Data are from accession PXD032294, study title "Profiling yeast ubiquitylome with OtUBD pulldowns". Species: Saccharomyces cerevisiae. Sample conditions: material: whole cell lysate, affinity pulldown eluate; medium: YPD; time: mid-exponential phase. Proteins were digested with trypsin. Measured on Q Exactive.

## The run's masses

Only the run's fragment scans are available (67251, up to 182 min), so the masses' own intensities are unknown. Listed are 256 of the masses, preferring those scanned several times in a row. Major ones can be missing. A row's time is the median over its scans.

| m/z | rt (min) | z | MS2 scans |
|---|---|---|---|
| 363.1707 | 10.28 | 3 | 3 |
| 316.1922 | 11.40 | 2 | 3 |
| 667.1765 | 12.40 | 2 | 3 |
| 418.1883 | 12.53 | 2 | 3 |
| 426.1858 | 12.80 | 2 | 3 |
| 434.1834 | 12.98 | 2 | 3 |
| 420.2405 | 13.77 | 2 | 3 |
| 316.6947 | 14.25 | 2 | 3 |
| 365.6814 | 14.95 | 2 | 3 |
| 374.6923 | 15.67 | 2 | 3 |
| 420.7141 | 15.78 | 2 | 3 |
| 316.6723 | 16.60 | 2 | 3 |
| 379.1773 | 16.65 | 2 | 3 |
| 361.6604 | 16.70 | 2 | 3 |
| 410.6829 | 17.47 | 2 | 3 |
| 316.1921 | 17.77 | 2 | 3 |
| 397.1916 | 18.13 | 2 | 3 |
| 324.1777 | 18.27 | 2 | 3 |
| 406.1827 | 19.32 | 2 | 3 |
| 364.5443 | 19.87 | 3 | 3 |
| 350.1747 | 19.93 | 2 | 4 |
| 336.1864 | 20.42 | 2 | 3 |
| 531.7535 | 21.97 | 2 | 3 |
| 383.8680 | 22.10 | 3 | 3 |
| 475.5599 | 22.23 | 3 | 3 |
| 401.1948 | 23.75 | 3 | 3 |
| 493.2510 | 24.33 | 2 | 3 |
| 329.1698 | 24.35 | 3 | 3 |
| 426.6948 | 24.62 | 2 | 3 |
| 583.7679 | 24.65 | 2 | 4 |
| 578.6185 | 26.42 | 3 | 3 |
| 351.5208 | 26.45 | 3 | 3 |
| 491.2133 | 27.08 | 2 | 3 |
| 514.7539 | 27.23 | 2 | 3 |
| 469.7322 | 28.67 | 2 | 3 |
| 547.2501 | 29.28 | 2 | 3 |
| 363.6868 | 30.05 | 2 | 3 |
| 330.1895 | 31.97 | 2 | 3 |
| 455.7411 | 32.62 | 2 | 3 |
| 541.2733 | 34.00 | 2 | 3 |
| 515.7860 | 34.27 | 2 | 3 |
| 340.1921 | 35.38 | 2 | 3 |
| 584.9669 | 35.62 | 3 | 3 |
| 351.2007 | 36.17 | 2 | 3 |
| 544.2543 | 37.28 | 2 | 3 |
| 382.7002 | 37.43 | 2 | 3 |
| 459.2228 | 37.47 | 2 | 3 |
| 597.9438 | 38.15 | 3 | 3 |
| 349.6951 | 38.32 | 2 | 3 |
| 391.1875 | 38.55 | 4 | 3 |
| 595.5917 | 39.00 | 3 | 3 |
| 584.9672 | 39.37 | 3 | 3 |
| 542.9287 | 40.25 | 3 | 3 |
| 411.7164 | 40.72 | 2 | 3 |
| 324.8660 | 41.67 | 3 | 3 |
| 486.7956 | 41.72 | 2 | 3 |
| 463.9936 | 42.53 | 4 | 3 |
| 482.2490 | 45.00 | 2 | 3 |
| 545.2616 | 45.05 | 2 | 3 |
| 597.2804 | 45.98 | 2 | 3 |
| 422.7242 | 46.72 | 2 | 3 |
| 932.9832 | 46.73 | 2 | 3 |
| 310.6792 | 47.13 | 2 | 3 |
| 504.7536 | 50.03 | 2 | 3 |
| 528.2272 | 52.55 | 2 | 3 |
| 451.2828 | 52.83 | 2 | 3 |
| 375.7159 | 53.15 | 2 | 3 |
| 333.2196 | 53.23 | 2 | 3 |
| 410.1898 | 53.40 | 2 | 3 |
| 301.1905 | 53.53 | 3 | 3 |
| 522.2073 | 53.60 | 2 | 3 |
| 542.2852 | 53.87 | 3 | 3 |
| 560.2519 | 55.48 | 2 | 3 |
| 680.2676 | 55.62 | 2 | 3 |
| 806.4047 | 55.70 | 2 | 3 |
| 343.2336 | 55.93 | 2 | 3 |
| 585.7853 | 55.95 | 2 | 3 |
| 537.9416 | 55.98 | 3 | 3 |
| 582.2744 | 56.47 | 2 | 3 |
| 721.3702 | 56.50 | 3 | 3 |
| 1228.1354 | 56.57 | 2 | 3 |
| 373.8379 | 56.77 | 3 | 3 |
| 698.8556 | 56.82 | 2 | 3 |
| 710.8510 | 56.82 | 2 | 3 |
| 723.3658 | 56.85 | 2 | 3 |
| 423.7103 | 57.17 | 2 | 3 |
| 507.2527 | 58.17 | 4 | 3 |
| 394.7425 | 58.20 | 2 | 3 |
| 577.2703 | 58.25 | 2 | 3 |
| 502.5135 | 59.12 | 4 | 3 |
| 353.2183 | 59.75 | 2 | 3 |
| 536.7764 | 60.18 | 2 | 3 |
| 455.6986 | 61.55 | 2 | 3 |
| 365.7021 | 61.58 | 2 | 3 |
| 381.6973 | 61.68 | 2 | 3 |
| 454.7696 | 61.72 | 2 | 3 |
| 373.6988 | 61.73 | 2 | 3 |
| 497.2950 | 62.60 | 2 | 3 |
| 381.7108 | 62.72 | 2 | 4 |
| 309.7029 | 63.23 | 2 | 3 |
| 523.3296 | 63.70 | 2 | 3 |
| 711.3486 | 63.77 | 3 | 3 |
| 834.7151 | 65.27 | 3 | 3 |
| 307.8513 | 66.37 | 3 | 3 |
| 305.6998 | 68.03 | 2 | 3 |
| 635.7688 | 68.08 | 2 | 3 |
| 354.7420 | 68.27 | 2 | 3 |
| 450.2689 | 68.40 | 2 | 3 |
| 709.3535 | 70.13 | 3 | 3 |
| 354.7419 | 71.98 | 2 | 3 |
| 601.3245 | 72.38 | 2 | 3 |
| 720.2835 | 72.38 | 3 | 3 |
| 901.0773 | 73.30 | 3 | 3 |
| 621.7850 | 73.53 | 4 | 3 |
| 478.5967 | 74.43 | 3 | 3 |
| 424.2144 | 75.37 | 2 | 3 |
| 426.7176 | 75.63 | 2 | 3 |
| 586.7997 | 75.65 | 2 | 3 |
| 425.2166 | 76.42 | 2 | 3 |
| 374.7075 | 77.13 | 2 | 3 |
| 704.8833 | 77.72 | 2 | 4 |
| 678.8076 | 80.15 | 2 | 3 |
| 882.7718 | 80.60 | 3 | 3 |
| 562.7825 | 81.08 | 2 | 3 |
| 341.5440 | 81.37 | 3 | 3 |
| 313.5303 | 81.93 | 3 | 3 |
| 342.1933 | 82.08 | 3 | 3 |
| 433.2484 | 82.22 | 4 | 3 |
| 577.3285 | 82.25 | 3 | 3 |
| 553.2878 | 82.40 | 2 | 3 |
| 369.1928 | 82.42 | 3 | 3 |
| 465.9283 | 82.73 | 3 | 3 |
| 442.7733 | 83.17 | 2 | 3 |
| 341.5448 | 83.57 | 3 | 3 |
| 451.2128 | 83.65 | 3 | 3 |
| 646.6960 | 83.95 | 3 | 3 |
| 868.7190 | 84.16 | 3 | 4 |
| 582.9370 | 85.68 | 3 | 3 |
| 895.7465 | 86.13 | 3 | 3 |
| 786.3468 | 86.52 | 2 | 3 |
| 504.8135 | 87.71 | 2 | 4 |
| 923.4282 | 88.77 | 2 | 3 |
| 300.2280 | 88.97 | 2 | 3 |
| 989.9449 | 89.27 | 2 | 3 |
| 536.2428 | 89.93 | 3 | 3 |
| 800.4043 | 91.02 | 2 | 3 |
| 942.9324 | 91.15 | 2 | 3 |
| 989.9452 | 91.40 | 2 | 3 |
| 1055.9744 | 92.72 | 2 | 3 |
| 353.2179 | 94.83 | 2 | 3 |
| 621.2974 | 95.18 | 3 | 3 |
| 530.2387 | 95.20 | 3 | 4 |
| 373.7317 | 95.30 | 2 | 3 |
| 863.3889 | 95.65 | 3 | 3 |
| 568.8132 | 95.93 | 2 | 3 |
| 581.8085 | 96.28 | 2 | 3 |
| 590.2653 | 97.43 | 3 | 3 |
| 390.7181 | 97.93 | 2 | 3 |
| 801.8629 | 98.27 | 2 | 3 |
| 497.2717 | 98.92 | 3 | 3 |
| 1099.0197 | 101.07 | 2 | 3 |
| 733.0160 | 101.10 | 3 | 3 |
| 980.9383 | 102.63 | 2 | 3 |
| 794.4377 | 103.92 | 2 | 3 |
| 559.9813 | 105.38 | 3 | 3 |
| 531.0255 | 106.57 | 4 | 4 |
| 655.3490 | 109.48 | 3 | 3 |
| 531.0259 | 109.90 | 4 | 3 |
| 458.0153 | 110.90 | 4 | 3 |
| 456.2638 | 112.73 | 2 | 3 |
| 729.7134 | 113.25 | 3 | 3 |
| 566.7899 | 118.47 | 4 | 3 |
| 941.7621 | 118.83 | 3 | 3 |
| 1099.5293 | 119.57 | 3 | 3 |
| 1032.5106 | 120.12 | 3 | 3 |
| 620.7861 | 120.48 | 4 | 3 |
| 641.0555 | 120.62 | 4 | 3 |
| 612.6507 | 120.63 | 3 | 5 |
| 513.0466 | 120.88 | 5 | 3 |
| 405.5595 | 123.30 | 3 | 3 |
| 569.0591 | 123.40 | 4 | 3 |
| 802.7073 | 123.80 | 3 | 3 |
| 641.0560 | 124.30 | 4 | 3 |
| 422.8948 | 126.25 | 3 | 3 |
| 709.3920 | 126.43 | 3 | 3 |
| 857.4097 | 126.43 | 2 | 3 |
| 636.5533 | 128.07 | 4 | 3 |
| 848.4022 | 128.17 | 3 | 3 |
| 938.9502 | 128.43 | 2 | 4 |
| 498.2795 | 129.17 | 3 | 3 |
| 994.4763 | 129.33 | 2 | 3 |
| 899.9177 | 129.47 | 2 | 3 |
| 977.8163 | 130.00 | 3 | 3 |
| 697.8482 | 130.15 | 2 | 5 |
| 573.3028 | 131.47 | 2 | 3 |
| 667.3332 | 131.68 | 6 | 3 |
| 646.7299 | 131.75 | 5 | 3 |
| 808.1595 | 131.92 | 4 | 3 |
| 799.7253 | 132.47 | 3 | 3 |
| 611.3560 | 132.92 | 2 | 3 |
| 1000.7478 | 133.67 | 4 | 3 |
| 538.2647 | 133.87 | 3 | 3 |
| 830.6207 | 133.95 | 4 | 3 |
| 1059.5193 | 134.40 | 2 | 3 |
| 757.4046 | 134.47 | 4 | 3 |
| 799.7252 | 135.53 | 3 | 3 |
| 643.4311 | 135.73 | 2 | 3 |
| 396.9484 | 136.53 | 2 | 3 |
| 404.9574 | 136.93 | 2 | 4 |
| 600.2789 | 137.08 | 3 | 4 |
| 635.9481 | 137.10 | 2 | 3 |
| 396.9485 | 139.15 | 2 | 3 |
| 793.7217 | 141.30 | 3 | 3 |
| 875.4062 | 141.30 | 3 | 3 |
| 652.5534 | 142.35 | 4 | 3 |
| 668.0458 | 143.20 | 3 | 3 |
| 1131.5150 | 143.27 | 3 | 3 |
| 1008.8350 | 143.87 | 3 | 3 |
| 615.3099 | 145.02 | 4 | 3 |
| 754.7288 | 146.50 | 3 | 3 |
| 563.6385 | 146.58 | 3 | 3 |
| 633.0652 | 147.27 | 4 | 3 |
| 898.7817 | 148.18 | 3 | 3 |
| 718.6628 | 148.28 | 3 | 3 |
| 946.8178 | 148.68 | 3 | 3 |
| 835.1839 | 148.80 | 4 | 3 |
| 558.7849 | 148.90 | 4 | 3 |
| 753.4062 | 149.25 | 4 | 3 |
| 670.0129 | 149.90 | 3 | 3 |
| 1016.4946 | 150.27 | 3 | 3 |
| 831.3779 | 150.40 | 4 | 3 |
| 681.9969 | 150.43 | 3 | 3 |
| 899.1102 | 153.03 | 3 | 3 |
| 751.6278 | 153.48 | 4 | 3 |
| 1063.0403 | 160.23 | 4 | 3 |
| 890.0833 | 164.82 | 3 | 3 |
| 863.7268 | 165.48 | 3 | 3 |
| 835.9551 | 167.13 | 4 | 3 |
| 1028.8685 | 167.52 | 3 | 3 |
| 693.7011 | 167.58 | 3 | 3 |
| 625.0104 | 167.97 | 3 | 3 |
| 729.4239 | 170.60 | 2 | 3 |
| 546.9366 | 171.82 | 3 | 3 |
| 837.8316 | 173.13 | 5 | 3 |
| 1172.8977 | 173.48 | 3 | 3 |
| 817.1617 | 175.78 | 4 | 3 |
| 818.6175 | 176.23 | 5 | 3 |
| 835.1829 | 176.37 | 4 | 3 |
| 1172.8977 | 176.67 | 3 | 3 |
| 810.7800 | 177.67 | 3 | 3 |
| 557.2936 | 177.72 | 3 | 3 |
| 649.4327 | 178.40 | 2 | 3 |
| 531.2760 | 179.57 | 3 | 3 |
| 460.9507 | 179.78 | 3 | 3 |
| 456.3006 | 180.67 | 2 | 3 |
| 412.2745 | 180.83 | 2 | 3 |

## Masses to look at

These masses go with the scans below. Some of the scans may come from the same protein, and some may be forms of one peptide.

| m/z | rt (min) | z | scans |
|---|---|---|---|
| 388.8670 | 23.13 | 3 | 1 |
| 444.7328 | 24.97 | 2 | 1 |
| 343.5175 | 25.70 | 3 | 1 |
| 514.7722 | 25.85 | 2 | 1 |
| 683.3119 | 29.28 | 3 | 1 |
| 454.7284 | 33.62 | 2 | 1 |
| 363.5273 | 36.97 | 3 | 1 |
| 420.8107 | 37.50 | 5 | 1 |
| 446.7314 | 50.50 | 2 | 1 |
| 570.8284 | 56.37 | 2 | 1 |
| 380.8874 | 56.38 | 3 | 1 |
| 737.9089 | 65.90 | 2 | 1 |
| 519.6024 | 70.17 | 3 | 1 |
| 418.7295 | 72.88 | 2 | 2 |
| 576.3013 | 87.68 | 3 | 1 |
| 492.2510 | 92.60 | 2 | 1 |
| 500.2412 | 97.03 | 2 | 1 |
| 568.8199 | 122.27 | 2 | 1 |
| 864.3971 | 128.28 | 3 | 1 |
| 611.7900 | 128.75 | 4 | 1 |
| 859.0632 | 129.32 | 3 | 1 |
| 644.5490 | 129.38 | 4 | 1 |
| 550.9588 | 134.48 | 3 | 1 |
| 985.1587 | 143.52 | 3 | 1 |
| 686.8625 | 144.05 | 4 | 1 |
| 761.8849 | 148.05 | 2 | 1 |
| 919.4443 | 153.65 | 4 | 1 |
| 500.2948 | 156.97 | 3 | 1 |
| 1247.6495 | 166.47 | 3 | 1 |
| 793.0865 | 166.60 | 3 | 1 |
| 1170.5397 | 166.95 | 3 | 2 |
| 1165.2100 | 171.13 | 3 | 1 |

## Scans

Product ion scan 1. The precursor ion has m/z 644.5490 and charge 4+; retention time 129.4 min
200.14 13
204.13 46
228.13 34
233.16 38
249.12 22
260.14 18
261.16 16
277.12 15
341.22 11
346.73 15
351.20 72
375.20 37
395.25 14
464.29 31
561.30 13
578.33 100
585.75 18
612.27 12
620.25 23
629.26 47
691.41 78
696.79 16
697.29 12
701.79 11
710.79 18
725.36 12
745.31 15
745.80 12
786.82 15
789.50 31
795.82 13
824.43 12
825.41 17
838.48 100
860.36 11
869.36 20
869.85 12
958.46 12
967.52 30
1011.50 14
What each peak is: 204.13 (y2 +GK), 351.20 (y3 +F), 464.29 (y4 +L), 578.33 (y5 +N), 691.41 (y6 +I), 838.48 (y7 +F), 967.52 (y8 +E), 260.14 (b2 +MK), 585.75 (b10^2), 629.26 (b11^2 +S), 710.79 (b12^2 +Y), 869.36 (b15^2 +STE), 561.30 (y5-17), 620.25 (b11-18^2), 701.79 (b12-18^2), 795.82 (b14-18^2), 200.14 (int. IN-28), 228.13 (int. IN), 233.16 (int. FI-28), 249.12 (int. EF-28), 261.16 (int. FI), 277.12 (int. EF), 341.22 (int. INL), 375.20 (int. FIN)
Top hit: MKQEQSHEGDSYSTEFINLFGK
Reliability: 99%
From: Transcriptional activator of sulfur metabolism MET4 (MET4, P32389)

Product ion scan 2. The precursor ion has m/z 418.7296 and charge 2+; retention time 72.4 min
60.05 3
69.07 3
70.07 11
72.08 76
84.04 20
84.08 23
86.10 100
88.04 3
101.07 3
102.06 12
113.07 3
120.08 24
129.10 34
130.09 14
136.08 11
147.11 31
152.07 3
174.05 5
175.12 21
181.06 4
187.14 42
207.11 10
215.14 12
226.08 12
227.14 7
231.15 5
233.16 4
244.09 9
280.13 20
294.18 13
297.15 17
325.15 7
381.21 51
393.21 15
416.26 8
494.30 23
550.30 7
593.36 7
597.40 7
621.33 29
What each peak is: 147.11 (y1 +K), 294.18 (y2 +F), 381.21 (y3 +S), 494.30 (y4 +I), 593.36 (y5 +V), 244.09 (b2 +EN), 129.10 (y1-18), 130.09 (y1-17), 226.08 (b2-18), 325.15 (b3-18), 102.06 (a1), 60.05 (Imm-S), 72.08 (Imm-V), 84.04 (Imm-E-18), 84.08 (Imm-K-17), 86.10 (Imm-L/I), 120.08 (Imm-F)
Top hit: ENVISFK
Reliability: 99%
From: rDNA transcriptional regulator POL5 (POL5, P39985)

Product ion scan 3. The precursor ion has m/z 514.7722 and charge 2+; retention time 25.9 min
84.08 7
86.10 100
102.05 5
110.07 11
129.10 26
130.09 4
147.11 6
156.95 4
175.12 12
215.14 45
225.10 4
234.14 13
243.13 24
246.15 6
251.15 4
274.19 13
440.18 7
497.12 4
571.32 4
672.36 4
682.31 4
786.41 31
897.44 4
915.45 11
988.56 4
What each peak is: 147.11 (y1 +K), 234.14 (y2 +S), 571.32 (y5 +SHI), 672.36 (y6 +T), 786.41 (y7 +N), 915.45 (y8 +E), 243.13 (b2 +LE), 682.31 (b6), 129.10 (y1-18), 130.09 (y1-17), 897.44 (y8-18), 215.14 (a2), 225.10 (int. SH), 440.18 (int. NTSH), 84.08 (Imm-K-17), 86.10 (Imm-L/I), 102.05 (Imm-E), 110.07 (Imm-H)
Top hit: LENTSHISK
Reliability: 99%
From: rDNA transcriptional regulator POL5 (POL5, P39985)

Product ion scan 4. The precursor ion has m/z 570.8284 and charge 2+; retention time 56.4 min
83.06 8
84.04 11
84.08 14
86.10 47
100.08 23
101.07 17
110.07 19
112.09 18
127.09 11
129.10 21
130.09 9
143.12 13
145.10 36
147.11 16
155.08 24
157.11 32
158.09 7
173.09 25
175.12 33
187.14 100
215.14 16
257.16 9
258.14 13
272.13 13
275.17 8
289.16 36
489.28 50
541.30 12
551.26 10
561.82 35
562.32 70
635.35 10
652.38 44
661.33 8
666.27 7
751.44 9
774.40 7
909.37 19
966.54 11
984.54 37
What each peak is: 175.12 (y1 +R), 289.16 (y2 +N), 489.28 (y4 +VT), 661.33 (y6 +GD), 774.40 (y7 +I), 984.54 (y9 +PL), 652.38 (b6), 751.44 (b7 +V), 966.54 (b9 +TN), 157.11 (y1-18), 158.09 (y1-17), 272.13 (y2-17), 635.35 (b6-17), 561.82 (parent-18^2), 562.32 (parent-17^2), 86.10 (Imm-L/I), 112.09 (Imm-R-17)
Top hit: RPLIGDVTNR
Reliability: 99%
From: Transcriptional activator of sulfur metabolism MET4 (MET4, P32389)

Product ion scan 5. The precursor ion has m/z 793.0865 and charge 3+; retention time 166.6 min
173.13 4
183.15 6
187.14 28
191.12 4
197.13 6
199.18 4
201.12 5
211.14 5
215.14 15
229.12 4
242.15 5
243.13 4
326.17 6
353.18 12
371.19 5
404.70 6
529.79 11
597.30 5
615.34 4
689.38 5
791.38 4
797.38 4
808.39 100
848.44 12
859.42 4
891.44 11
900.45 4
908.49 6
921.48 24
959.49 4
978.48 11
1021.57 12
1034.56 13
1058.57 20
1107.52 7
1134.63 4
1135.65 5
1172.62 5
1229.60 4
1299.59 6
What each peak is: 597.30 (y5), 808.39 (y7 +PN), 404.70 (y7^2), 921.48 (y8 +L), 1034.56 (y9 +L), 243.13 (b2 +EL), 371.19 (b3 +Q), 1229.60 (b11), 791.38 (y7-17), 353.18 (b3-18), 215.14 (a2), 183.15 (int. PI-28), 201.12 (int. ID-28), 211.14 (int. PI), 229.12 (int. ID), 242.15 (int. LQ), 326.17 (int. PID)
Top hit: ELQPIDFLDTGLLLPNTSFSR at M+1
Reliability: 90%
From: Protein HIR2 (HIR2, P32480)

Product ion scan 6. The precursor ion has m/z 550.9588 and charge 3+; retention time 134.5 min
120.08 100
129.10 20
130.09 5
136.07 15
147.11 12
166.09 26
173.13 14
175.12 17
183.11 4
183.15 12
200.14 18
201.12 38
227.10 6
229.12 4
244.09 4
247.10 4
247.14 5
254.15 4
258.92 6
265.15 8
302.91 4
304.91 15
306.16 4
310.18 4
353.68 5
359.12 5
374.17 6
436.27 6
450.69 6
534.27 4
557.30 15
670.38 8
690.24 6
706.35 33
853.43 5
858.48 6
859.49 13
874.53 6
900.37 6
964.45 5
What each peak is: 147.11 (y1 +K), 706.35 (y5), 353.68 (y5^2), 853.43 (y6 +F), 557.30 (b5), 670.38 (b6 +I), 129.10 (y1-18), 130.09 (y1-17), 964.45 (y7-17), 374.17 (int. FPE), 120.08 (Imm-F)
Top hit: KVQNSIQFPEFWK
Reliability: 90%
From: rDNA transcriptional regulator POL5 (POL5, P39985)

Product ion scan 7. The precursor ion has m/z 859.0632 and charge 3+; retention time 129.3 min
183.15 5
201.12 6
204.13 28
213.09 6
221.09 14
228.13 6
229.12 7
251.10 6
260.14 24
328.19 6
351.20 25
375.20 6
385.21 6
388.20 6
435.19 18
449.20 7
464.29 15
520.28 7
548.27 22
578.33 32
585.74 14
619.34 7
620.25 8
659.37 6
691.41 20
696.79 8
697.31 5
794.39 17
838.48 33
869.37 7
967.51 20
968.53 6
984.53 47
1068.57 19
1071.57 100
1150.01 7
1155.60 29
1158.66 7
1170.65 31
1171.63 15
Same neutral mass as scan 1, at another charge and at about the same time. Recurring here: scan 1's b10^2, y2, y3, y4, y5, y6, y7 and y8.
What each peak is: 204.13 (y2 +GK), 351.20 (y3 +F), 464.29 (y4 +L), 578.33 (y5 +N), 691.41 (y6 +I), 838.48 (y7 +F), 967.51 (y8 +E), 1068.57 (y9 +T), 1155.60 (y10 +S), 260.14 (b2 +MK), 388.20 (b3 +Q), 585.74 (b10^2), 1150.01 (y20-17^2), 620.25 (b11-18^2), 228.13 (int. IN), 251.10 (int. SY), 375.20 (int. FIN)
Top hit: MKQEQSHEGDSYSTEFINLFGK
Reliability: 99%
From: Transcriptional activator of sulfur metabolism MET4 (MET4, P32389)

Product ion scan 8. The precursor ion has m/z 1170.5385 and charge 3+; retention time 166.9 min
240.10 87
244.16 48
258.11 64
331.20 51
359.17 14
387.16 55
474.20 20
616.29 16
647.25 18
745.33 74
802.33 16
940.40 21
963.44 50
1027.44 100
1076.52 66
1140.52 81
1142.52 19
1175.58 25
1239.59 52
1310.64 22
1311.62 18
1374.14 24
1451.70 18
What each peak is: 244.16 (y2 +PK), 331.20 (y3 +S), 940.40 (y8), 1027.44 (y9 +S), 1140.52 (y10 +I), 1239.59 (y11 +V), 1310.64 (y12 +A), 1451.70 (y27^2), 258.11 (b2 +EQ), 963.44 (y9-64), 1076.52 (y10-64), 240.10 (b2-18), 387.16 (b3-18), 474.20 (b4-18), 745.33 (b7-18), 802.33 (b8-18)
Top hit: EQFSDGVGYSWIDGLKDTAEAVISDEM[+15.9949]FASPK at M+1
Reliability: 90%
From: Asparagine synthetase [glutamine-hydrolyzing] 1 (ASN1, P49089)

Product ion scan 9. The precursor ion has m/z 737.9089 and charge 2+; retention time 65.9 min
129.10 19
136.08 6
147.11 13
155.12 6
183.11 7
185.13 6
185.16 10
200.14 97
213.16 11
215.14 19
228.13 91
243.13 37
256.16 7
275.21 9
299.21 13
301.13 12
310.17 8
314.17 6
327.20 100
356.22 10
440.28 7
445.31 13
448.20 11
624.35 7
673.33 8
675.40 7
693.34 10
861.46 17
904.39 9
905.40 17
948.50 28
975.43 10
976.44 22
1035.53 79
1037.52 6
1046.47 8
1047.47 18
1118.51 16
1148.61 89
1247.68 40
What each peak is: 147.11 (y1 +K), 275.21 (y2 +K), 445.31 (y4 +GI), 675.40 (y6 +TE), 861.46 (y8 +GE), 948.50 (y9 +S), 1035.53 (y10 +S), 1148.61 (y11 +L), 1247.68 (y12 +V), 624.35 (y12^2), 228.13 (b2 +NL), 327.20 (b3 +V), 440.28 (b4 +L), 129.10 (y1-18), 310.17 (b3-17), 200.14 (a2), 299.21 (a3), 185.16 (int. LV-28), 213.16 (int. LV)
Top hit: NLVLSSGETEGIKK
Reliability: 99%
From: Transcriptional activator of sulfur metabolism MET4 (MET4, P32389)

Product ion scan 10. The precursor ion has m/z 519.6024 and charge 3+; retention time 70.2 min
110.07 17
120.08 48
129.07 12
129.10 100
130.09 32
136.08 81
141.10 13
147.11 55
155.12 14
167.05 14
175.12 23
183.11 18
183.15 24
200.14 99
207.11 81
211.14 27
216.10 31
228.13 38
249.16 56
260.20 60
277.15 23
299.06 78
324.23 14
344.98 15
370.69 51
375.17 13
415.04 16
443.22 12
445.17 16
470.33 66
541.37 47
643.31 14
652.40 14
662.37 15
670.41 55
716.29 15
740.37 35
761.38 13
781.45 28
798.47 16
What each peak is: 147.11 (y1 +K), 260.20 (y2 +L), 470.33 (y4 +PI), 541.37 (y5 +A), 670.41 (y6 +E), 798.47 (y7 +Q), 228.13 (b2 +NI), 443.22 (b4 +NT), 129.10 (y1-18), 130.09 (y1-17), 652.40 (y6-18), 781.45 (y7-17), 200.14 (a2), 324.23 (int. PIL), 445.17 (int. NTND)
Top hit: NINTNDSQEAPILK
Reliability: 99%
From: Transcriptional activator of sulfur metabolism MET4 (MET4, P32389)

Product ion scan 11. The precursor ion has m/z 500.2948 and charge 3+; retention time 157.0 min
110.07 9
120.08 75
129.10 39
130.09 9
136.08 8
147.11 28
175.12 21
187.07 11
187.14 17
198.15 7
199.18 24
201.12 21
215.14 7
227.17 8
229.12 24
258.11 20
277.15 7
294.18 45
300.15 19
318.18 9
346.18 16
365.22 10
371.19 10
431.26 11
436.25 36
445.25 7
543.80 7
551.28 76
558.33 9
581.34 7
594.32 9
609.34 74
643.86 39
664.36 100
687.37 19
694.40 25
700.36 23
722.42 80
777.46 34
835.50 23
What each peak is: 147.11 (y1 +K), 294.18 (y2 +F), 365.22 (y3 +A), 436.25 (y4 +A), 551.28 (y5 +D), 664.36 (y6 +I), 609.34 (b5), 722.42 (b6 +L), 835.50 (b7 +I), 129.10 (y1-18), 130.09 (y1-17), 277.15 (y2-17), 445.25 (b4-17), 581.34 (a5), 187.07 (int. DA), 199.18 (int. LI-28), 201.12 (int. ID-28), 227.17 (int. LI), 229.12 (int. ID), 258.11 (int. DAA), 300.15 (int. IDA), 318.18 (int. LGF), 371.19 (int. IDAA), 431.26 (int. LGFL), 120.08 (Imm-F), 136.08 (Imm-Y)
Top hit: KYLGFLIIDAAFK
Reliability: 99%
From: rDNA transcriptional regulator POL5 (POL5, P39985)

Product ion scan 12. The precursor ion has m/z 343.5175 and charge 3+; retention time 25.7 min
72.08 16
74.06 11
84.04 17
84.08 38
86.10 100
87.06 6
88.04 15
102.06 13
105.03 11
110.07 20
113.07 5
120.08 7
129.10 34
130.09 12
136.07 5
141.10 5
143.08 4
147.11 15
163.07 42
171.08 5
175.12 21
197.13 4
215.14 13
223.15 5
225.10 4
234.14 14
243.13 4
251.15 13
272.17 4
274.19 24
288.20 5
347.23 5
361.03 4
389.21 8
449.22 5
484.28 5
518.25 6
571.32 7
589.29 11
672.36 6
Same neutral mass as scan 3, in a different charge state and at about the same time. Recurring here: scan 3's b2, y1, y2, y5 and y6.
What each peak is: 147.11 (y1 +K), 74.06 (y1^2), 234.14 (y2 +S), 347.23 (y3 +I), 484.28 (y4 +H), 571.32 (y5 +S), 672.36 (y6 +T), 243.13 (b2 +LE), 129.10 (y1-18), 130.09 (y1-17), 449.22 (y8-18^2), 215.14 (a2), 84.04 (Imm-E-18), 84.08 (Imm-K-17), 86.10 (Imm-L/I), 87.06 (Imm-N), 102.06 (Imm-E), 110.07 (Imm-H)
Top hit: LENTSHISK
Reliability: 99%
From: rDNA transcriptional regulator POL5 (POL5, P39985)

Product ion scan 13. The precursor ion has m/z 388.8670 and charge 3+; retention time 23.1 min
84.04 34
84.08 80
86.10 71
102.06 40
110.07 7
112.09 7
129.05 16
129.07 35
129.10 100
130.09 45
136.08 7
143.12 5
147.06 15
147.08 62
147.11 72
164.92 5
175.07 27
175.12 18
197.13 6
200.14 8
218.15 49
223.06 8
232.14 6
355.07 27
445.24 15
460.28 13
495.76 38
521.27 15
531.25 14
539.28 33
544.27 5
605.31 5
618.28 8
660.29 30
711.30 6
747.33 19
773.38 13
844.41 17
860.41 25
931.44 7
What each peak is: 147.11 (y1 +K), 218.15 (y2 +A), 460.28 (y4 +EI), 445.24 (y8^2), 495.76 (y9^2 +T), 539.28 (y10^2 +S), 175.07 (b2 +SS), 129.10 (y1-18), 130.09 (y1-17), 200.14 (y2-18), 147.08 (a2), 84.04 (Imm-E-18), 84.08 (Imm-K-17), 86.10 (Imm-L/I), 102.06 (Imm-E), 112.09 (Imm-R-17)
Top hit: SSTTRGDEIAK
Reliability: 99%
From: Transcriptional activator of sulfur metabolism MET4 (MET4, P32389)

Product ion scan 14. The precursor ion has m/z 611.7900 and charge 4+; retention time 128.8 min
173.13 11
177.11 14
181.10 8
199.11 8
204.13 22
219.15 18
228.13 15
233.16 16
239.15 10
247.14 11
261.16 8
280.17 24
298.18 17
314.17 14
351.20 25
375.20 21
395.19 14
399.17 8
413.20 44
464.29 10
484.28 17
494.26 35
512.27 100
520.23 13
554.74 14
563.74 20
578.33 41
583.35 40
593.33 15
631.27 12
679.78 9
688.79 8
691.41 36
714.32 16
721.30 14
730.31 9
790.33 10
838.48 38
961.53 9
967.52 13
Compared with scan 1, this peptide measures about 131.04 Da lighter. Recurring here: scan 1's y2, y3, y5, y6, y7 and y8. Shifted by that mass, divided by the ion's charge: scan 1's b10^2 to 520.23 (b9^2 here), b11^2 to 563.74 (b10^2 here).
What each peak is: 204.13 (y2 +GK), 351.20 (y3 +F), 578.33 (y5 +NL), 691.41 (y6 +I), 838.48 (y7 +F), 967.52 (y8 +E), 520.23 (b9^2), 563.74 (b10^2 +S), 688.79 (b12^2 +YS), 239.15 (b2-18), 554.74 (b10-18^2), 679.78 (b12-18^2), 730.31 (b13-18^2), 375.20 (int. FIN)
Top hit: KQEQSHEGDSYSTEFINLFGK
Reliability: 99%
From: Transcriptional activator of sulfur metabolism MET4 (MET4, P32389)

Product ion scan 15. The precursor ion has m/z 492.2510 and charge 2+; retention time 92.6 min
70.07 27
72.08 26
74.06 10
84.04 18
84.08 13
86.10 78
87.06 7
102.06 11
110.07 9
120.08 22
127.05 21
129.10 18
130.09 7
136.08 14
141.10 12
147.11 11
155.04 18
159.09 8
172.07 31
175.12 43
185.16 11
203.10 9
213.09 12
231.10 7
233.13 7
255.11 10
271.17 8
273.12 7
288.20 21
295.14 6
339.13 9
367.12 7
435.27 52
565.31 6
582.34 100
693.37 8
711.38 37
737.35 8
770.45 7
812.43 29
What each peak is: 175.12 (y1 +R), 288.20 (y2 +I), 435.27 (y3 +F), 582.34 (y4 +F), 711.38 (y5 +E), 812.43 (y6 +T), 172.07 (b2 +GN), 273.12 (b3 +T), 271.17 (y2-17), 565.31 (y4-17), 693.37 (y5-18), 155.04 (b2-17), 255.11 (b3-18), 203.10 (int. TE-28), 213.09 (int. TE-18), 231.10 (int. TE), 295.14 (int. FF), 74.06 (Imm-T), 84.04 (Imm-E-18), 86.10 (Imm-L/I), 87.06 (Imm-N), 102.06 (Imm-E), 120.08 (Imm-F)
Top hit: GNTEFFIR
Reliability: 99%
From: rDNA transcriptional regulator POL5 (POL5, P39985)

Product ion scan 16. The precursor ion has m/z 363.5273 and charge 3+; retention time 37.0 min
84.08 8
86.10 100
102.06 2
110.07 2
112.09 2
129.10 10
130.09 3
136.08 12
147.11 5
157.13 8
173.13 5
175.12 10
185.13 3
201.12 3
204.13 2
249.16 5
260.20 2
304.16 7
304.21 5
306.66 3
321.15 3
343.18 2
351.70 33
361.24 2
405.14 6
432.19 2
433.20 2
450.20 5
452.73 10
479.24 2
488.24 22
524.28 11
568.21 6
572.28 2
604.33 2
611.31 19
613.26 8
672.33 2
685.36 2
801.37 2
What each peak is: 175.12 (y1 +R), 304.16 (y2 +E), 433.20 (y3 +E), 351.70 (y5^2 +LR), 452.73 (y7^2 +SD), 488.24 (y8^2 +A), 185.13 (b2 +LA), 572.28 (y4-17), 685.36 (y5-17), 343.18 (y5-17^2), 479.24 (y8-18^2), 157.13 (a2), 86.10 (Imm-L/I), 102.06 (Imm-E), 112.09 (Imm-R-17)
Top hit: LASDLREER
Reliability: 99%
From: rDNA transcriptional regulator POL5 (POL5, P39985)

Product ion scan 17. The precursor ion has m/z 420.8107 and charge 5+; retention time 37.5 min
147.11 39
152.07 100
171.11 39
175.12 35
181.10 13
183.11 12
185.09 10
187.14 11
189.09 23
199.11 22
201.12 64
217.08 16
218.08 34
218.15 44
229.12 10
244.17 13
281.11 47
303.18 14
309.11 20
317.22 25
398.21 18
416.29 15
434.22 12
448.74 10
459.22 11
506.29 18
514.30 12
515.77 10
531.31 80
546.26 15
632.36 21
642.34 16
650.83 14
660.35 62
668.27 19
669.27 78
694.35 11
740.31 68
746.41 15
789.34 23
What each peak is: 175.12 (y1 +R), 746.41 (y6), 506.29 (y8^2 +HK), 650.83 (y11^2 +SSD), 434.22 (y11^3), 694.35 (y12^2 +S), 217.08 (b2 +SE), 189.09 (a2)
Top hit: SEPTLNASSSDHKENSLKR
Reliability: 90%
From: Transcriptional activator of sulfur metabolism MET4 (MET4, P32389)

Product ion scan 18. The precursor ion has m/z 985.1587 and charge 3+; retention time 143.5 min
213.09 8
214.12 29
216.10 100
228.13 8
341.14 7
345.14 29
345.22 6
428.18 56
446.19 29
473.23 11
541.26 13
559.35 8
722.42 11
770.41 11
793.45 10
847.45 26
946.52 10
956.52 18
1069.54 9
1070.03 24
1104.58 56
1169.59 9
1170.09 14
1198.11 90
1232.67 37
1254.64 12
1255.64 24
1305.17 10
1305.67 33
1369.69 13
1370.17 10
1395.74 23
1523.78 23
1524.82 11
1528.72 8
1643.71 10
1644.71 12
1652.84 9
What each peak is: 847.45 (y7), 946.52 (y8 +V), 1104.58 (y10 +GT), 1232.67 (y11 +K), 1395.74 (y12 +Y), 1523.78 (y13 +Q), 1652.84 (y14 +E), 1069.54 (y18^2), 1169.59 (y20^2 +SL), 1198.11 (y21^2 +G), 1254.64 (y22^2 +I), 1305.17 (y23^2 +T), 1369.69 (y24^2 +E), 216.10 (b2 +SQ), 345.14 (b3 +E), 446.19 (b4 +T), 428.18 (b4-18), 541.26 (b5-18), 228.13 (int. LN), 1170.09 (y20^2 isotope)
Top hit: SQETIGSLNEEIEQYKGTVSTLEIER
Reliability: 99%
From: Protein BIM1 (BIM1, P40013)

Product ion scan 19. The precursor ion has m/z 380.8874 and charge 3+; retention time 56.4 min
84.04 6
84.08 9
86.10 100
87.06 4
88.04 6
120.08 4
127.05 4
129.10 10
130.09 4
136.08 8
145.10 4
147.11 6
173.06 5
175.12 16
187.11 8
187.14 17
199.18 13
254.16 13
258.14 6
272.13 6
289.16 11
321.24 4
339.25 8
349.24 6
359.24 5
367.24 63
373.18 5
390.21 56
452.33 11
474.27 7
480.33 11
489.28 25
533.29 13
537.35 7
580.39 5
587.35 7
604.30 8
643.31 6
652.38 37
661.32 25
The same neutral mass as scan 4, at another charge and at about the same time. The peaks in common include that scan's b6, y1, y2, y4 and y6.
What each peak is: 175.12 (y1 +R), 289.16 (y2 +N), 390.21 (y3 +T), 489.28 (y4 +V), 604.30 (y5 +D), 661.32 (y6 +G), 254.16 (b2 +RP), 367.24 (b3 +L), 480.33 (b4 +I), 537.35 (b5 +G), 652.38 (b6 +D), 272.13 (y2-17), 373.18 (y3-17), 643.31 (y6-18), 349.24 (b3-18), 339.25 (a3), 452.33 (a4), 173.06 (int. GD), 86.10 (Imm-L/I), 87.06 (Imm-N), 88.04 (Imm-D)
Top hit: RPLIGDVTNR
Reliability: 99%
From: Transcriptional activator of sulfur metabolism MET4 (MET4, P32389)

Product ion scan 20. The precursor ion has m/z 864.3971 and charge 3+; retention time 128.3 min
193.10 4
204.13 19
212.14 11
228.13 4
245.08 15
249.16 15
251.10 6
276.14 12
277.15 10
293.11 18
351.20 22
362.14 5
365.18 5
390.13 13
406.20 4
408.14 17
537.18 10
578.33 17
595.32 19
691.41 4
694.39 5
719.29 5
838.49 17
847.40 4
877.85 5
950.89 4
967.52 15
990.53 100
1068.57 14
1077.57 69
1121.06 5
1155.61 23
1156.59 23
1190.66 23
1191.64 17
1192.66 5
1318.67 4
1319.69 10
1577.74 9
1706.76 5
Compared with scan 7, the neutral mass is about 16.00 Da heavier. The peaks in common include that scan's y2, y3, y5, y6, y7, y8, y9 and y10. Moved by the same mass: scan 7's b2 to 276.14.
What each peak is: 204.13 (y2 +GK), 351.20 (y3 +F), 578.33 (y5 +NL), 691.41 (y6 +I), 838.49 (y7 +F), 967.52 (y8 +E), 1068.57 (y9 +T), 1155.61 (y10 +S), 1318.67 (y11 +Y), 1577.74 (y14 +GDS), 1706.76 (y15 +E), 276.14 (b2 +M[+15.9949]K), 950.89 (b16^2), 212.14 (b2-64)
Top hit: M[+15.9949]KQEQSHEGDSYSTEFINLFGK
Reliability: 99%
From: Transcriptional activator of sulfur metabolism MET4 (MET4, P32389)

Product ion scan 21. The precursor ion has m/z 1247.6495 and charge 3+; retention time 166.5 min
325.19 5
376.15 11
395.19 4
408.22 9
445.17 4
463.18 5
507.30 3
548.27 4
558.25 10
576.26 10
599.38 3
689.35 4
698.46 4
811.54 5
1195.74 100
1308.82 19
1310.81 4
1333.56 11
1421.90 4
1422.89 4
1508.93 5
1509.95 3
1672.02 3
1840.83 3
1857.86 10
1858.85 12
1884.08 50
What each peak is: 698.46 (y6), 811.54 (y7 +L), 1195.74 (y11), 1308.82 (y12 +I), 1421.90 (y13 +I), 1508.93 (y14 +S), 1884.08 (y17 +PDY), 1333.56 (b13), 1857.86 (b18), 1840.83 (b18-17), 325.19 (int. PNI), 376.15 (int. PDY), 463.18 (int. PDYS), 576.26 (int. PDYSI), 689.35 (int. PDYSII), 1858.85 (b18 isotope)
Top hit: VDSNSDNNSSNKAPNITVPDYSIIPTSVLVTLLPR
Reliability: 90%
From: Transcriptional activator of sulfur metabolism MET4 (MET4, P32389)

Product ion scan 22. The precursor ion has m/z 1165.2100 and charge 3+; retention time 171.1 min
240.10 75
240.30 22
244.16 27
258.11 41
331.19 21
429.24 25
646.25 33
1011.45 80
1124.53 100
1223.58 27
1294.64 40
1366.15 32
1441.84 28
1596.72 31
What each peak is: 244.16 (y2 +PK), 331.19 (y3 +S), 1011.45 (y9), 1124.53 (y10 +I), 1223.58 (y11 +V), 1294.64 (y12 +A), 258.11 (b2 +EQ), 240.10 (b2-18), 646.25 (b6-18)
Top hit: EQFSDGVGYSWIDGLKDTAEAVISDEMFASPK at M+1
Reliability: 60%
From: Asparagine synthetase [glutamine-hydrolyzing] 1 (ASN1, P49089), if the peptide is right

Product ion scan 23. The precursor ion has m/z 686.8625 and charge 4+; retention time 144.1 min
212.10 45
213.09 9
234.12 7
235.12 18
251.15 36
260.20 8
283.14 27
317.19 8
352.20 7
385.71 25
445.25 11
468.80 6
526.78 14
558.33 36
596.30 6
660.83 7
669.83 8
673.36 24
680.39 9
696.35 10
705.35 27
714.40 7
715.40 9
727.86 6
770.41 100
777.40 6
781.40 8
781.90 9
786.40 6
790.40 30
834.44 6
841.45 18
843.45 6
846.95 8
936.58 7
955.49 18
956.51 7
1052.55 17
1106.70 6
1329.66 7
What each peak is: 317.19 (y3 +AAR), 445.25 (y4 +Q), 558.33 (y5 +L), 673.36 (y6 +D), 770.41 (y7 +P), 385.71 (y7^2), 841.45 (y8 +A), 955.49 (y9 +N), 1052.55 (y10 +P), 526.78 (y10^2), 251.15 (b2 +LH), 352.20 (b3 +T), 596.30 (b11^2), 669.83 (b12^2 +F), 705.35 (b13^2 +A), 790.40 (b15^2 +IG), 846.95 (b16^2 +L), 660.83 (b12-18^2), 696.35 (b13-18^2), 781.40 (b15-18^2), 212.10 (int. PN), 213.09 (int. PD), 283.14 (int. PNA), 781.90 (b15-18^2 isotope)
Top hit: LHTAGWTSLHSFAIGLPNAPDLQAAR
Reliability: 99%
From: Asparagine synthetase [glutamine-hydrolyzing] 1 (ASN1, P49089)

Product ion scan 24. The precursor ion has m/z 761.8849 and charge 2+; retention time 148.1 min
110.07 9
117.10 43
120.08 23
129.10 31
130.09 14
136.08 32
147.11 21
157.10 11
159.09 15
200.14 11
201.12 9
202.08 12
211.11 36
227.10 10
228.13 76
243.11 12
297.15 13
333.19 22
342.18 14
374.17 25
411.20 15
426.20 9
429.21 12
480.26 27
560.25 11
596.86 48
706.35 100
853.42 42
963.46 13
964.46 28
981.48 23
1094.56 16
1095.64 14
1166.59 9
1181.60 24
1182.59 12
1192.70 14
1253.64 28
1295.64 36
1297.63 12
Relative to scan 6, the neutral mass is about 128.10 Da lighter. The peaks in common include scan 6's y1, y5 and y6. Moved by the same mass: scan 6's b5 to 429.21 (b4 here).
What each peak is: 147.11 (y1 +K), 333.19 (y2 +W), 480.26 (y3 +F), 706.35 (y5 +PE), 853.42 (y6 +F), 981.48 (y7 +Q), 1094.56 (y8 +I), 1181.60 (y9 +S), 1295.64 (y10 +N), 228.13 (b2 +VQ), 342.18 (b3 +N), 429.21 (b4 +S), 129.10 (y1-18), 130.09 (y1-17), 963.46 (y7-18), 964.46 (y7-17), 211.11 (b2-17), 411.20 (b4-18), 200.14 (a2), 201.12 (int. SI), 202.08 (int. NS), 227.10 (int. PE), 243.11 (int. QN), 374.17 (int. FPE), 560.25 (int. PEFW), 120.08 (Imm-F), 159.09 (Imm-W)
Top hit: VQNSIQFPEFWK
Reliability: 99%
From: rDNA transcriptional regulator POL5 (POL5, P39985)

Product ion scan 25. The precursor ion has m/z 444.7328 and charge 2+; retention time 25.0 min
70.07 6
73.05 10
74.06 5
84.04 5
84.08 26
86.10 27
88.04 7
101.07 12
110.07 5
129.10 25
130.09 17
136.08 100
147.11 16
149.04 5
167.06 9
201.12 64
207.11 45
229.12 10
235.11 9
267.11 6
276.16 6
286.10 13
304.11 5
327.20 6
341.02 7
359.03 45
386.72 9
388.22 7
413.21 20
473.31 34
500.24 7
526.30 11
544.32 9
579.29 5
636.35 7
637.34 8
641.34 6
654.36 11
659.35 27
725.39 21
What each peak is: 147.11 (y1 +K), 276.16 (y2 +E), 413.21 (y3 +H), 526.30 (y4 +I), 654.36 (y5 +Q), 725.39 (y6 +A), 235.11 (b2 +YA), 129.10 (y1-18), 130.09 (y1-17), 636.35 (y5-18), 637.34 (y5-17), 207.11 (a2), 267.11 (int. HE), 84.04 (Imm-E-18), 84.08 (Imm-K-17), 86.10 (Imm-L/I), 101.07 (Imm-Q), 110.07 (Imm-H), 136.08 (Imm-Y)
Top hit: YAQIHEK
Reliability: 99%
From: Asparagine synthetase [glutamine-hydrolyzing] 1 (ASN1, P49089)
Apparently also in the isolation window: DLDRPGSK, 2+, precursor 444.23. Ions: 229.12 (b2), 388.22 (y4), 500.24 (b4), 544.32 (y5), 659.35 (y6)

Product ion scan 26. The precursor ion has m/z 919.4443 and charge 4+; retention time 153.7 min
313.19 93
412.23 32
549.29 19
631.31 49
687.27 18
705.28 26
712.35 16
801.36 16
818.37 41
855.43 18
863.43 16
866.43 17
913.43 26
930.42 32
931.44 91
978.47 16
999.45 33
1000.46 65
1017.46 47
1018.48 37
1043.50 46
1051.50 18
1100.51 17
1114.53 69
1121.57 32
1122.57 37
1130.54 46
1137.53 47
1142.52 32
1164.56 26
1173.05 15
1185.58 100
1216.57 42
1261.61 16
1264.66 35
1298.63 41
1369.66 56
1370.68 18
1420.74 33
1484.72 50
What each peak is: 412.23 (y3 +HQK), 549.29 (y4 +H), 712.35 (y5 +Y), 1043.50 (y8 +IM[+15.9949]A), 1114.53 (y9 +A), 1185.58 (y10 +A), 1484.72 (y13 +DAI), 863.43 (y15^2 +QI), 1137.53 (y20^2), 1173.05 (y21^2 +A), 1216.57 (y22^2 +S), 313.19 (b3 +VNV), 930.42 (b9), 1017.46 (b10 +S), 1130.54 (b11 +L), 866.43 (y7-64), 1121.57 (y10-64), 1100.51 (y19-17^2), 999.45 (b10-18), 1122.57 (y10-64 isotope)
Top hit: VNVPN[+0.9840]GAYNSLISAGFDNDQIDAIAAIM[+15.9949]AYHHQK
Reliability: 75%
Could also be: VNVPNGAYN[+0.9840]SLISAGFDNDQIDAIAAIM[+15.9949]AYHHQK 10%
From: Transcriptional activator of sulfur metabolism MET4 (MET4, P32389)

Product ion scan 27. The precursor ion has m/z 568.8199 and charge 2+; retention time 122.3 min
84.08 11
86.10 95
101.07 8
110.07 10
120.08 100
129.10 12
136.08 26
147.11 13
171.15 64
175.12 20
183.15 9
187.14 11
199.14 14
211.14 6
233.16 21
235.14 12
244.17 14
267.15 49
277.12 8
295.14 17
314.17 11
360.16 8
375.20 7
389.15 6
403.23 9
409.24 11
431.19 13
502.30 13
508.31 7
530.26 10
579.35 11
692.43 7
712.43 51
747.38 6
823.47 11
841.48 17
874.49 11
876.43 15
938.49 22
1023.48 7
What each peak is: 147.11 (y1 +K), 409.24 (y3 +YV), 508.31 (y4 +V), 579.35 (y5 +A), 692.43 (y6 +L), 823.47 (y7 +M), 938.49 (y8 +D), 199.14 (b2 +VV), 314.17 (b3 +D), 129.10 (y1-18), 171.15 (a2), 360.16 (int. DML), 431.19 (int. DMLA), 84.08 (Imm-K-17), 86.10 (Imm-L/I), 136.08 (Imm-Y)
Top hit: VVDMLAVYVK
Reliability: 90%
From: rDNA transcriptional regulator POL5 (POL5, P39985)

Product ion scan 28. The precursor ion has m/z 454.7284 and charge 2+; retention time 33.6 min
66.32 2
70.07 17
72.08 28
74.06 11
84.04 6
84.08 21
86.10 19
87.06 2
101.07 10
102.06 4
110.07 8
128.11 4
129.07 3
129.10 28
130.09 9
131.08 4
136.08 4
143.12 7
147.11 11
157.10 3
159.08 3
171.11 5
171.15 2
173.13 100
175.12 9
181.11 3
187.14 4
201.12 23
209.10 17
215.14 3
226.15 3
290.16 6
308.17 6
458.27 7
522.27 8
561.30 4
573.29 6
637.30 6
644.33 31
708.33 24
What each peak is: 175.12 (y1 +R), 522.27 (y4 +TVM[+15.9949]), 637.30 (y5 +D), 708.33 (y6 +A), 201.12 (b2 +TV), 458.27 (y4-64), 573.29 (y5-64), 644.33 (y6-64), 74.06 (a1), 173.13 (a2), 143.12 (int. VA-28), 171.11 (int. VA), 72.08 (Imm-V)
Top hit: TVADTVM[+15.9949]R
Reliability: 99%
From: Asparagine synthetase [glutamine-hydrolyzing] 1 (ASN1, P49089)

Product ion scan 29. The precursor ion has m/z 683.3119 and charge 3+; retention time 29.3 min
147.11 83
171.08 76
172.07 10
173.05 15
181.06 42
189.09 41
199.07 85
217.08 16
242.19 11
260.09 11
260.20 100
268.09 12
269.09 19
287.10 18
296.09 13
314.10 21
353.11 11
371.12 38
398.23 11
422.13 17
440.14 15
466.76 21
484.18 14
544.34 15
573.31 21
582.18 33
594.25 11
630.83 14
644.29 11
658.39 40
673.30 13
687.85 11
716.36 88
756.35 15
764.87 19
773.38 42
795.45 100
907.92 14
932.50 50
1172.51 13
What each peak is: 147.11 (y1 +K), 260.20 (y2 +I), 544.34 (y5 +NAV), 658.39 (y6 +N), 795.45 (y7 +H), 398.23 (y7^2), 932.50 (y8 +H), 466.76 (y8^2), 573.31 (y10^2 +NV), 630.83 (y11^2 +D), 687.85 (y12^2 +N), 716.36 (y13^2 +G), 773.38 (y14^2 +N), 217.08 (b2 +ES), 242.19 (y2-18), 764.87 (y14-17^2), 907.92 (y17-17^2), 199.07 (b2-18), 314.10 (b3-18), 371.12 (b4-18), 189.09 (a2), 172.07 (int. GN), 173.05 (int. DG), 260.09 (int. SDG), 287.10 (int. DGN)
Top hit: ESDGNNGNDNVHHNNAVIK
Reliability: 99%
From: Transcriptional activator of sulfur metabolism MET4 (MET4, P32389)

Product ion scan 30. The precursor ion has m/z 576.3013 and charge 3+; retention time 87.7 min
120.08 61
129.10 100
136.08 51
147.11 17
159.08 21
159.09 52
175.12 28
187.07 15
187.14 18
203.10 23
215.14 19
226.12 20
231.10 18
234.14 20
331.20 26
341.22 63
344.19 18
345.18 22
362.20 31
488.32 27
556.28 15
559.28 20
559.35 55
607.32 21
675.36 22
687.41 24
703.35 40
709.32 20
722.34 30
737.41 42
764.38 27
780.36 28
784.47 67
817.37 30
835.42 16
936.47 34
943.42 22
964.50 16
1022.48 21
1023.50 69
What each peak is: 175.12 (y1 +R), 488.32 (y4 +SLI), 559.35 (y5 +A), 687.41 (y6 +Q), 784.47 (y7 +P), 187.07 (b2 +DA), 709.32 (b7), 780.36 (b8 +A), 943.42 (b9 +Y), 159.08 (a2), 136.08 (Imm-Y)
Top hit: DAISNHAAYPQASLIR
Reliability: 99%
From: DNA polymerase alpha subunit B (POL12, P38121)

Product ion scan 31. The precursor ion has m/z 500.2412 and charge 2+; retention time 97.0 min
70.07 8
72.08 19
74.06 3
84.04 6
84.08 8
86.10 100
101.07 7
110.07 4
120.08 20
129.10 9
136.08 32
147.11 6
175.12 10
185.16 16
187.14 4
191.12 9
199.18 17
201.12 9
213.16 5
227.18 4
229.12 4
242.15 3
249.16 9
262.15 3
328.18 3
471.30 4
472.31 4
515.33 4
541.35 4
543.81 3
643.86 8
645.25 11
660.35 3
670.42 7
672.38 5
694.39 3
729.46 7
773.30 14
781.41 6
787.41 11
What each peak is: 175.12 (y1 +R), 262.15 (y2 +S), 645.25 (y5 +SC[+45.9877]F), 773.30 (y6 +Q), 227.18 (b2 +IL), 199.18 (a2), 242.15 (int. LQ), 84.04 (Imm-Q-17), 86.10 (Imm-L/I), 101.07 (Imm-Q), 120.08 (Imm-F)
Top hit: ILQSC[+45.9877]FSR
Reliability: 98%
From: Protein BIM1 (BIM1, P40013)

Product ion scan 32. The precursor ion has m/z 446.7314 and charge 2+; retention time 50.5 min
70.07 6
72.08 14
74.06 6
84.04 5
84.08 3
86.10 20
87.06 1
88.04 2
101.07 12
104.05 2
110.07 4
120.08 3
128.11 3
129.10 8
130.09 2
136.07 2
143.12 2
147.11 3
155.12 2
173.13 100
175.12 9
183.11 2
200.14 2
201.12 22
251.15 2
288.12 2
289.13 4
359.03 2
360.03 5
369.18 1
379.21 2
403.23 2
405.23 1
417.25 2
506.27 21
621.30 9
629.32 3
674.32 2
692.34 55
Compared with scan 28, the neutral mass is about 15.99 Da lighter. Shared peaks include that scan's b2 and y1. Moved by the same mass: scan 28's y4 to 506.27, y5 to 621.30, y6 to 692.34.
What each peak is: 175.12 (y1 +R), 405.23 (y3 +VM), 506.27 (y4 +T), 621.30 (y5 +D), 692.34 (y6 +A), 201.12 (b2 +TV), 289.13 (y2-17), 674.32 (y6-18), 183.11 (b2-18), 369.18 (b4-18), 74.06 (a1), 173.13 (a2), 288.12 (int. ADT), 72.08 (Imm-V), 88.04 (Imm-D), 104.05 (Imm-M)
Top hit: TVADTVMR
Reliability: 99%
From: Asparagine synthetase [glutamine-hydrolyzing] 1 (ASN1, P49089)

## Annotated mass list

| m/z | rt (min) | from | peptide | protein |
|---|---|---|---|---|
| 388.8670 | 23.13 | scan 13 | SSTTRGDEIAK | MET4 |
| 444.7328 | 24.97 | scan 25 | YAQIHEK | ASN1 |
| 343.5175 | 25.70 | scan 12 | LENTSHISK | POL5 |
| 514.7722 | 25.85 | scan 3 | LENTSHISK | POL5 |
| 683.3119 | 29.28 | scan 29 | ESDGNNGNDNVHHNNAVIK | MET4 |
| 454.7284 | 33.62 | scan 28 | TVADTVM[+15.9949]R | ASN1 |
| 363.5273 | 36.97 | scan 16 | LASDLREER | POL5 |
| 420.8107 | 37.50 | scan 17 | SEPTLNASSSDHKENSLKR | MET4 |
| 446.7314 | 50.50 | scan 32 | TVADTVMR | ASN1 |
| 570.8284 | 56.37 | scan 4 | RPLIGDVTNR | MET4 |
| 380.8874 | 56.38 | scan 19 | RPLIGDVTNR | MET4 |
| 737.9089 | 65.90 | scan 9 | NLVLSSGETEGIKK | MET4 |
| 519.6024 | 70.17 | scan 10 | NINTNDSQEAPILK | MET4 |
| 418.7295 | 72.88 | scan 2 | ENVISFK | POL5 |
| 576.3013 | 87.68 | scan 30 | DAISNHAAYPQASLIR | POL12 |
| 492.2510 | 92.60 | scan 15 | GNTEFFIR | POL5 |
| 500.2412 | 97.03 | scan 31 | ILQSC[+45.9877]FSR | BIM1 |
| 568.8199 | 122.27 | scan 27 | VVDMLAVYVK | POL5 |
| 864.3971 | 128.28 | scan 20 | M[+15.9949]KQEQSHEGDSYSTEFINLFGK | MET4 |
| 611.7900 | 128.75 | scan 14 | KQEQSHEGDSYSTEFINLFGK | MET4 |
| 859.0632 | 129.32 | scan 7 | MKQEQSHEGDSYSTEFINLFGK | MET4 |
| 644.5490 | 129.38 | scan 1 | MKQEQSHEGDSYSTEFINLFGK | MET4 |
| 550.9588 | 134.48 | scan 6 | KVQNSIQFPEFWK | POL5 |
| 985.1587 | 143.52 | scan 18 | SQETIGSLNEEIEQYKGTVSTLEIER | BIM1 |
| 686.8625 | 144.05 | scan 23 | LHTAGWTSLHSFAIGLPNAPDLQAAR | ASN1 |
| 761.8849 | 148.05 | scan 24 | VQNSIQFPEFWK | POL5 |
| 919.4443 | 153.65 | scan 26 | VNVPN[+0.9840]GAYNSLISAGFDNDQIDAIAAIM[+15.9949]AYHHQK (site uncertain) | MET4 |
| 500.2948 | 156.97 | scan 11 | KYLGFLIIDAAFK | POL5 |
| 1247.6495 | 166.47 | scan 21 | VDSNSDNNSSNKAPNITVPDYSIIPTSVLVTLLPR | MET4 |
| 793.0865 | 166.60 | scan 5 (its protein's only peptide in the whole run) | ELQPIDFLDTGLLLPNTSFSR at M+1 | HIR2 (rests on one peptide) |
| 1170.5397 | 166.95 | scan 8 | EQFSDGVGYSWIDGLKDTAEAVISDEM[+15.9949]FASPK at M+1 | ASN1 |
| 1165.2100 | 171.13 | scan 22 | EQFSDGVGYSWIDGLKDTAEAVISDEMFASPK at M+1 (uncertain) | ASN1, if the peptide is right |

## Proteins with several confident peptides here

- Scans 1, 4, 7, 9, 10, 13, 14, 17, 19, 20, 21, 26 and 29: 10 peptides of Transcriptional activator of sulfur metabolism MET4 (MET4, P32389). These scans cover residues 1-22, 66-75, 330-398, 410-423, 496-525, 528-546 and 644-657 of its 672 residues.
- Scans 2, 3, 6, 11, 12, 15, 16, 24 and 27: 8 peptides of rDNA transcriptional regulator POL5 (POL5, P39985). These scans cover residues 13-21, 151-158, 304-312, 321-333, 350-362, 842-848 and 851-860 of its 1022 residues.
- Scans 8, 23, 25, 28 and 32: 4 peptides of Asparagine synthetase [glutamine-hydrolyzing] 1 (ASN1, P49089). These scans cover residues 279-304, 480-511, 539-546 and 563-569 of its 572 residues. Scan 22 may belong here too.
- Scans 18 and 31: 2 peptides of Protein BIM1 (BIM1, P40013). These scans cover residues 68-75 and 192-217 of its 344 residues.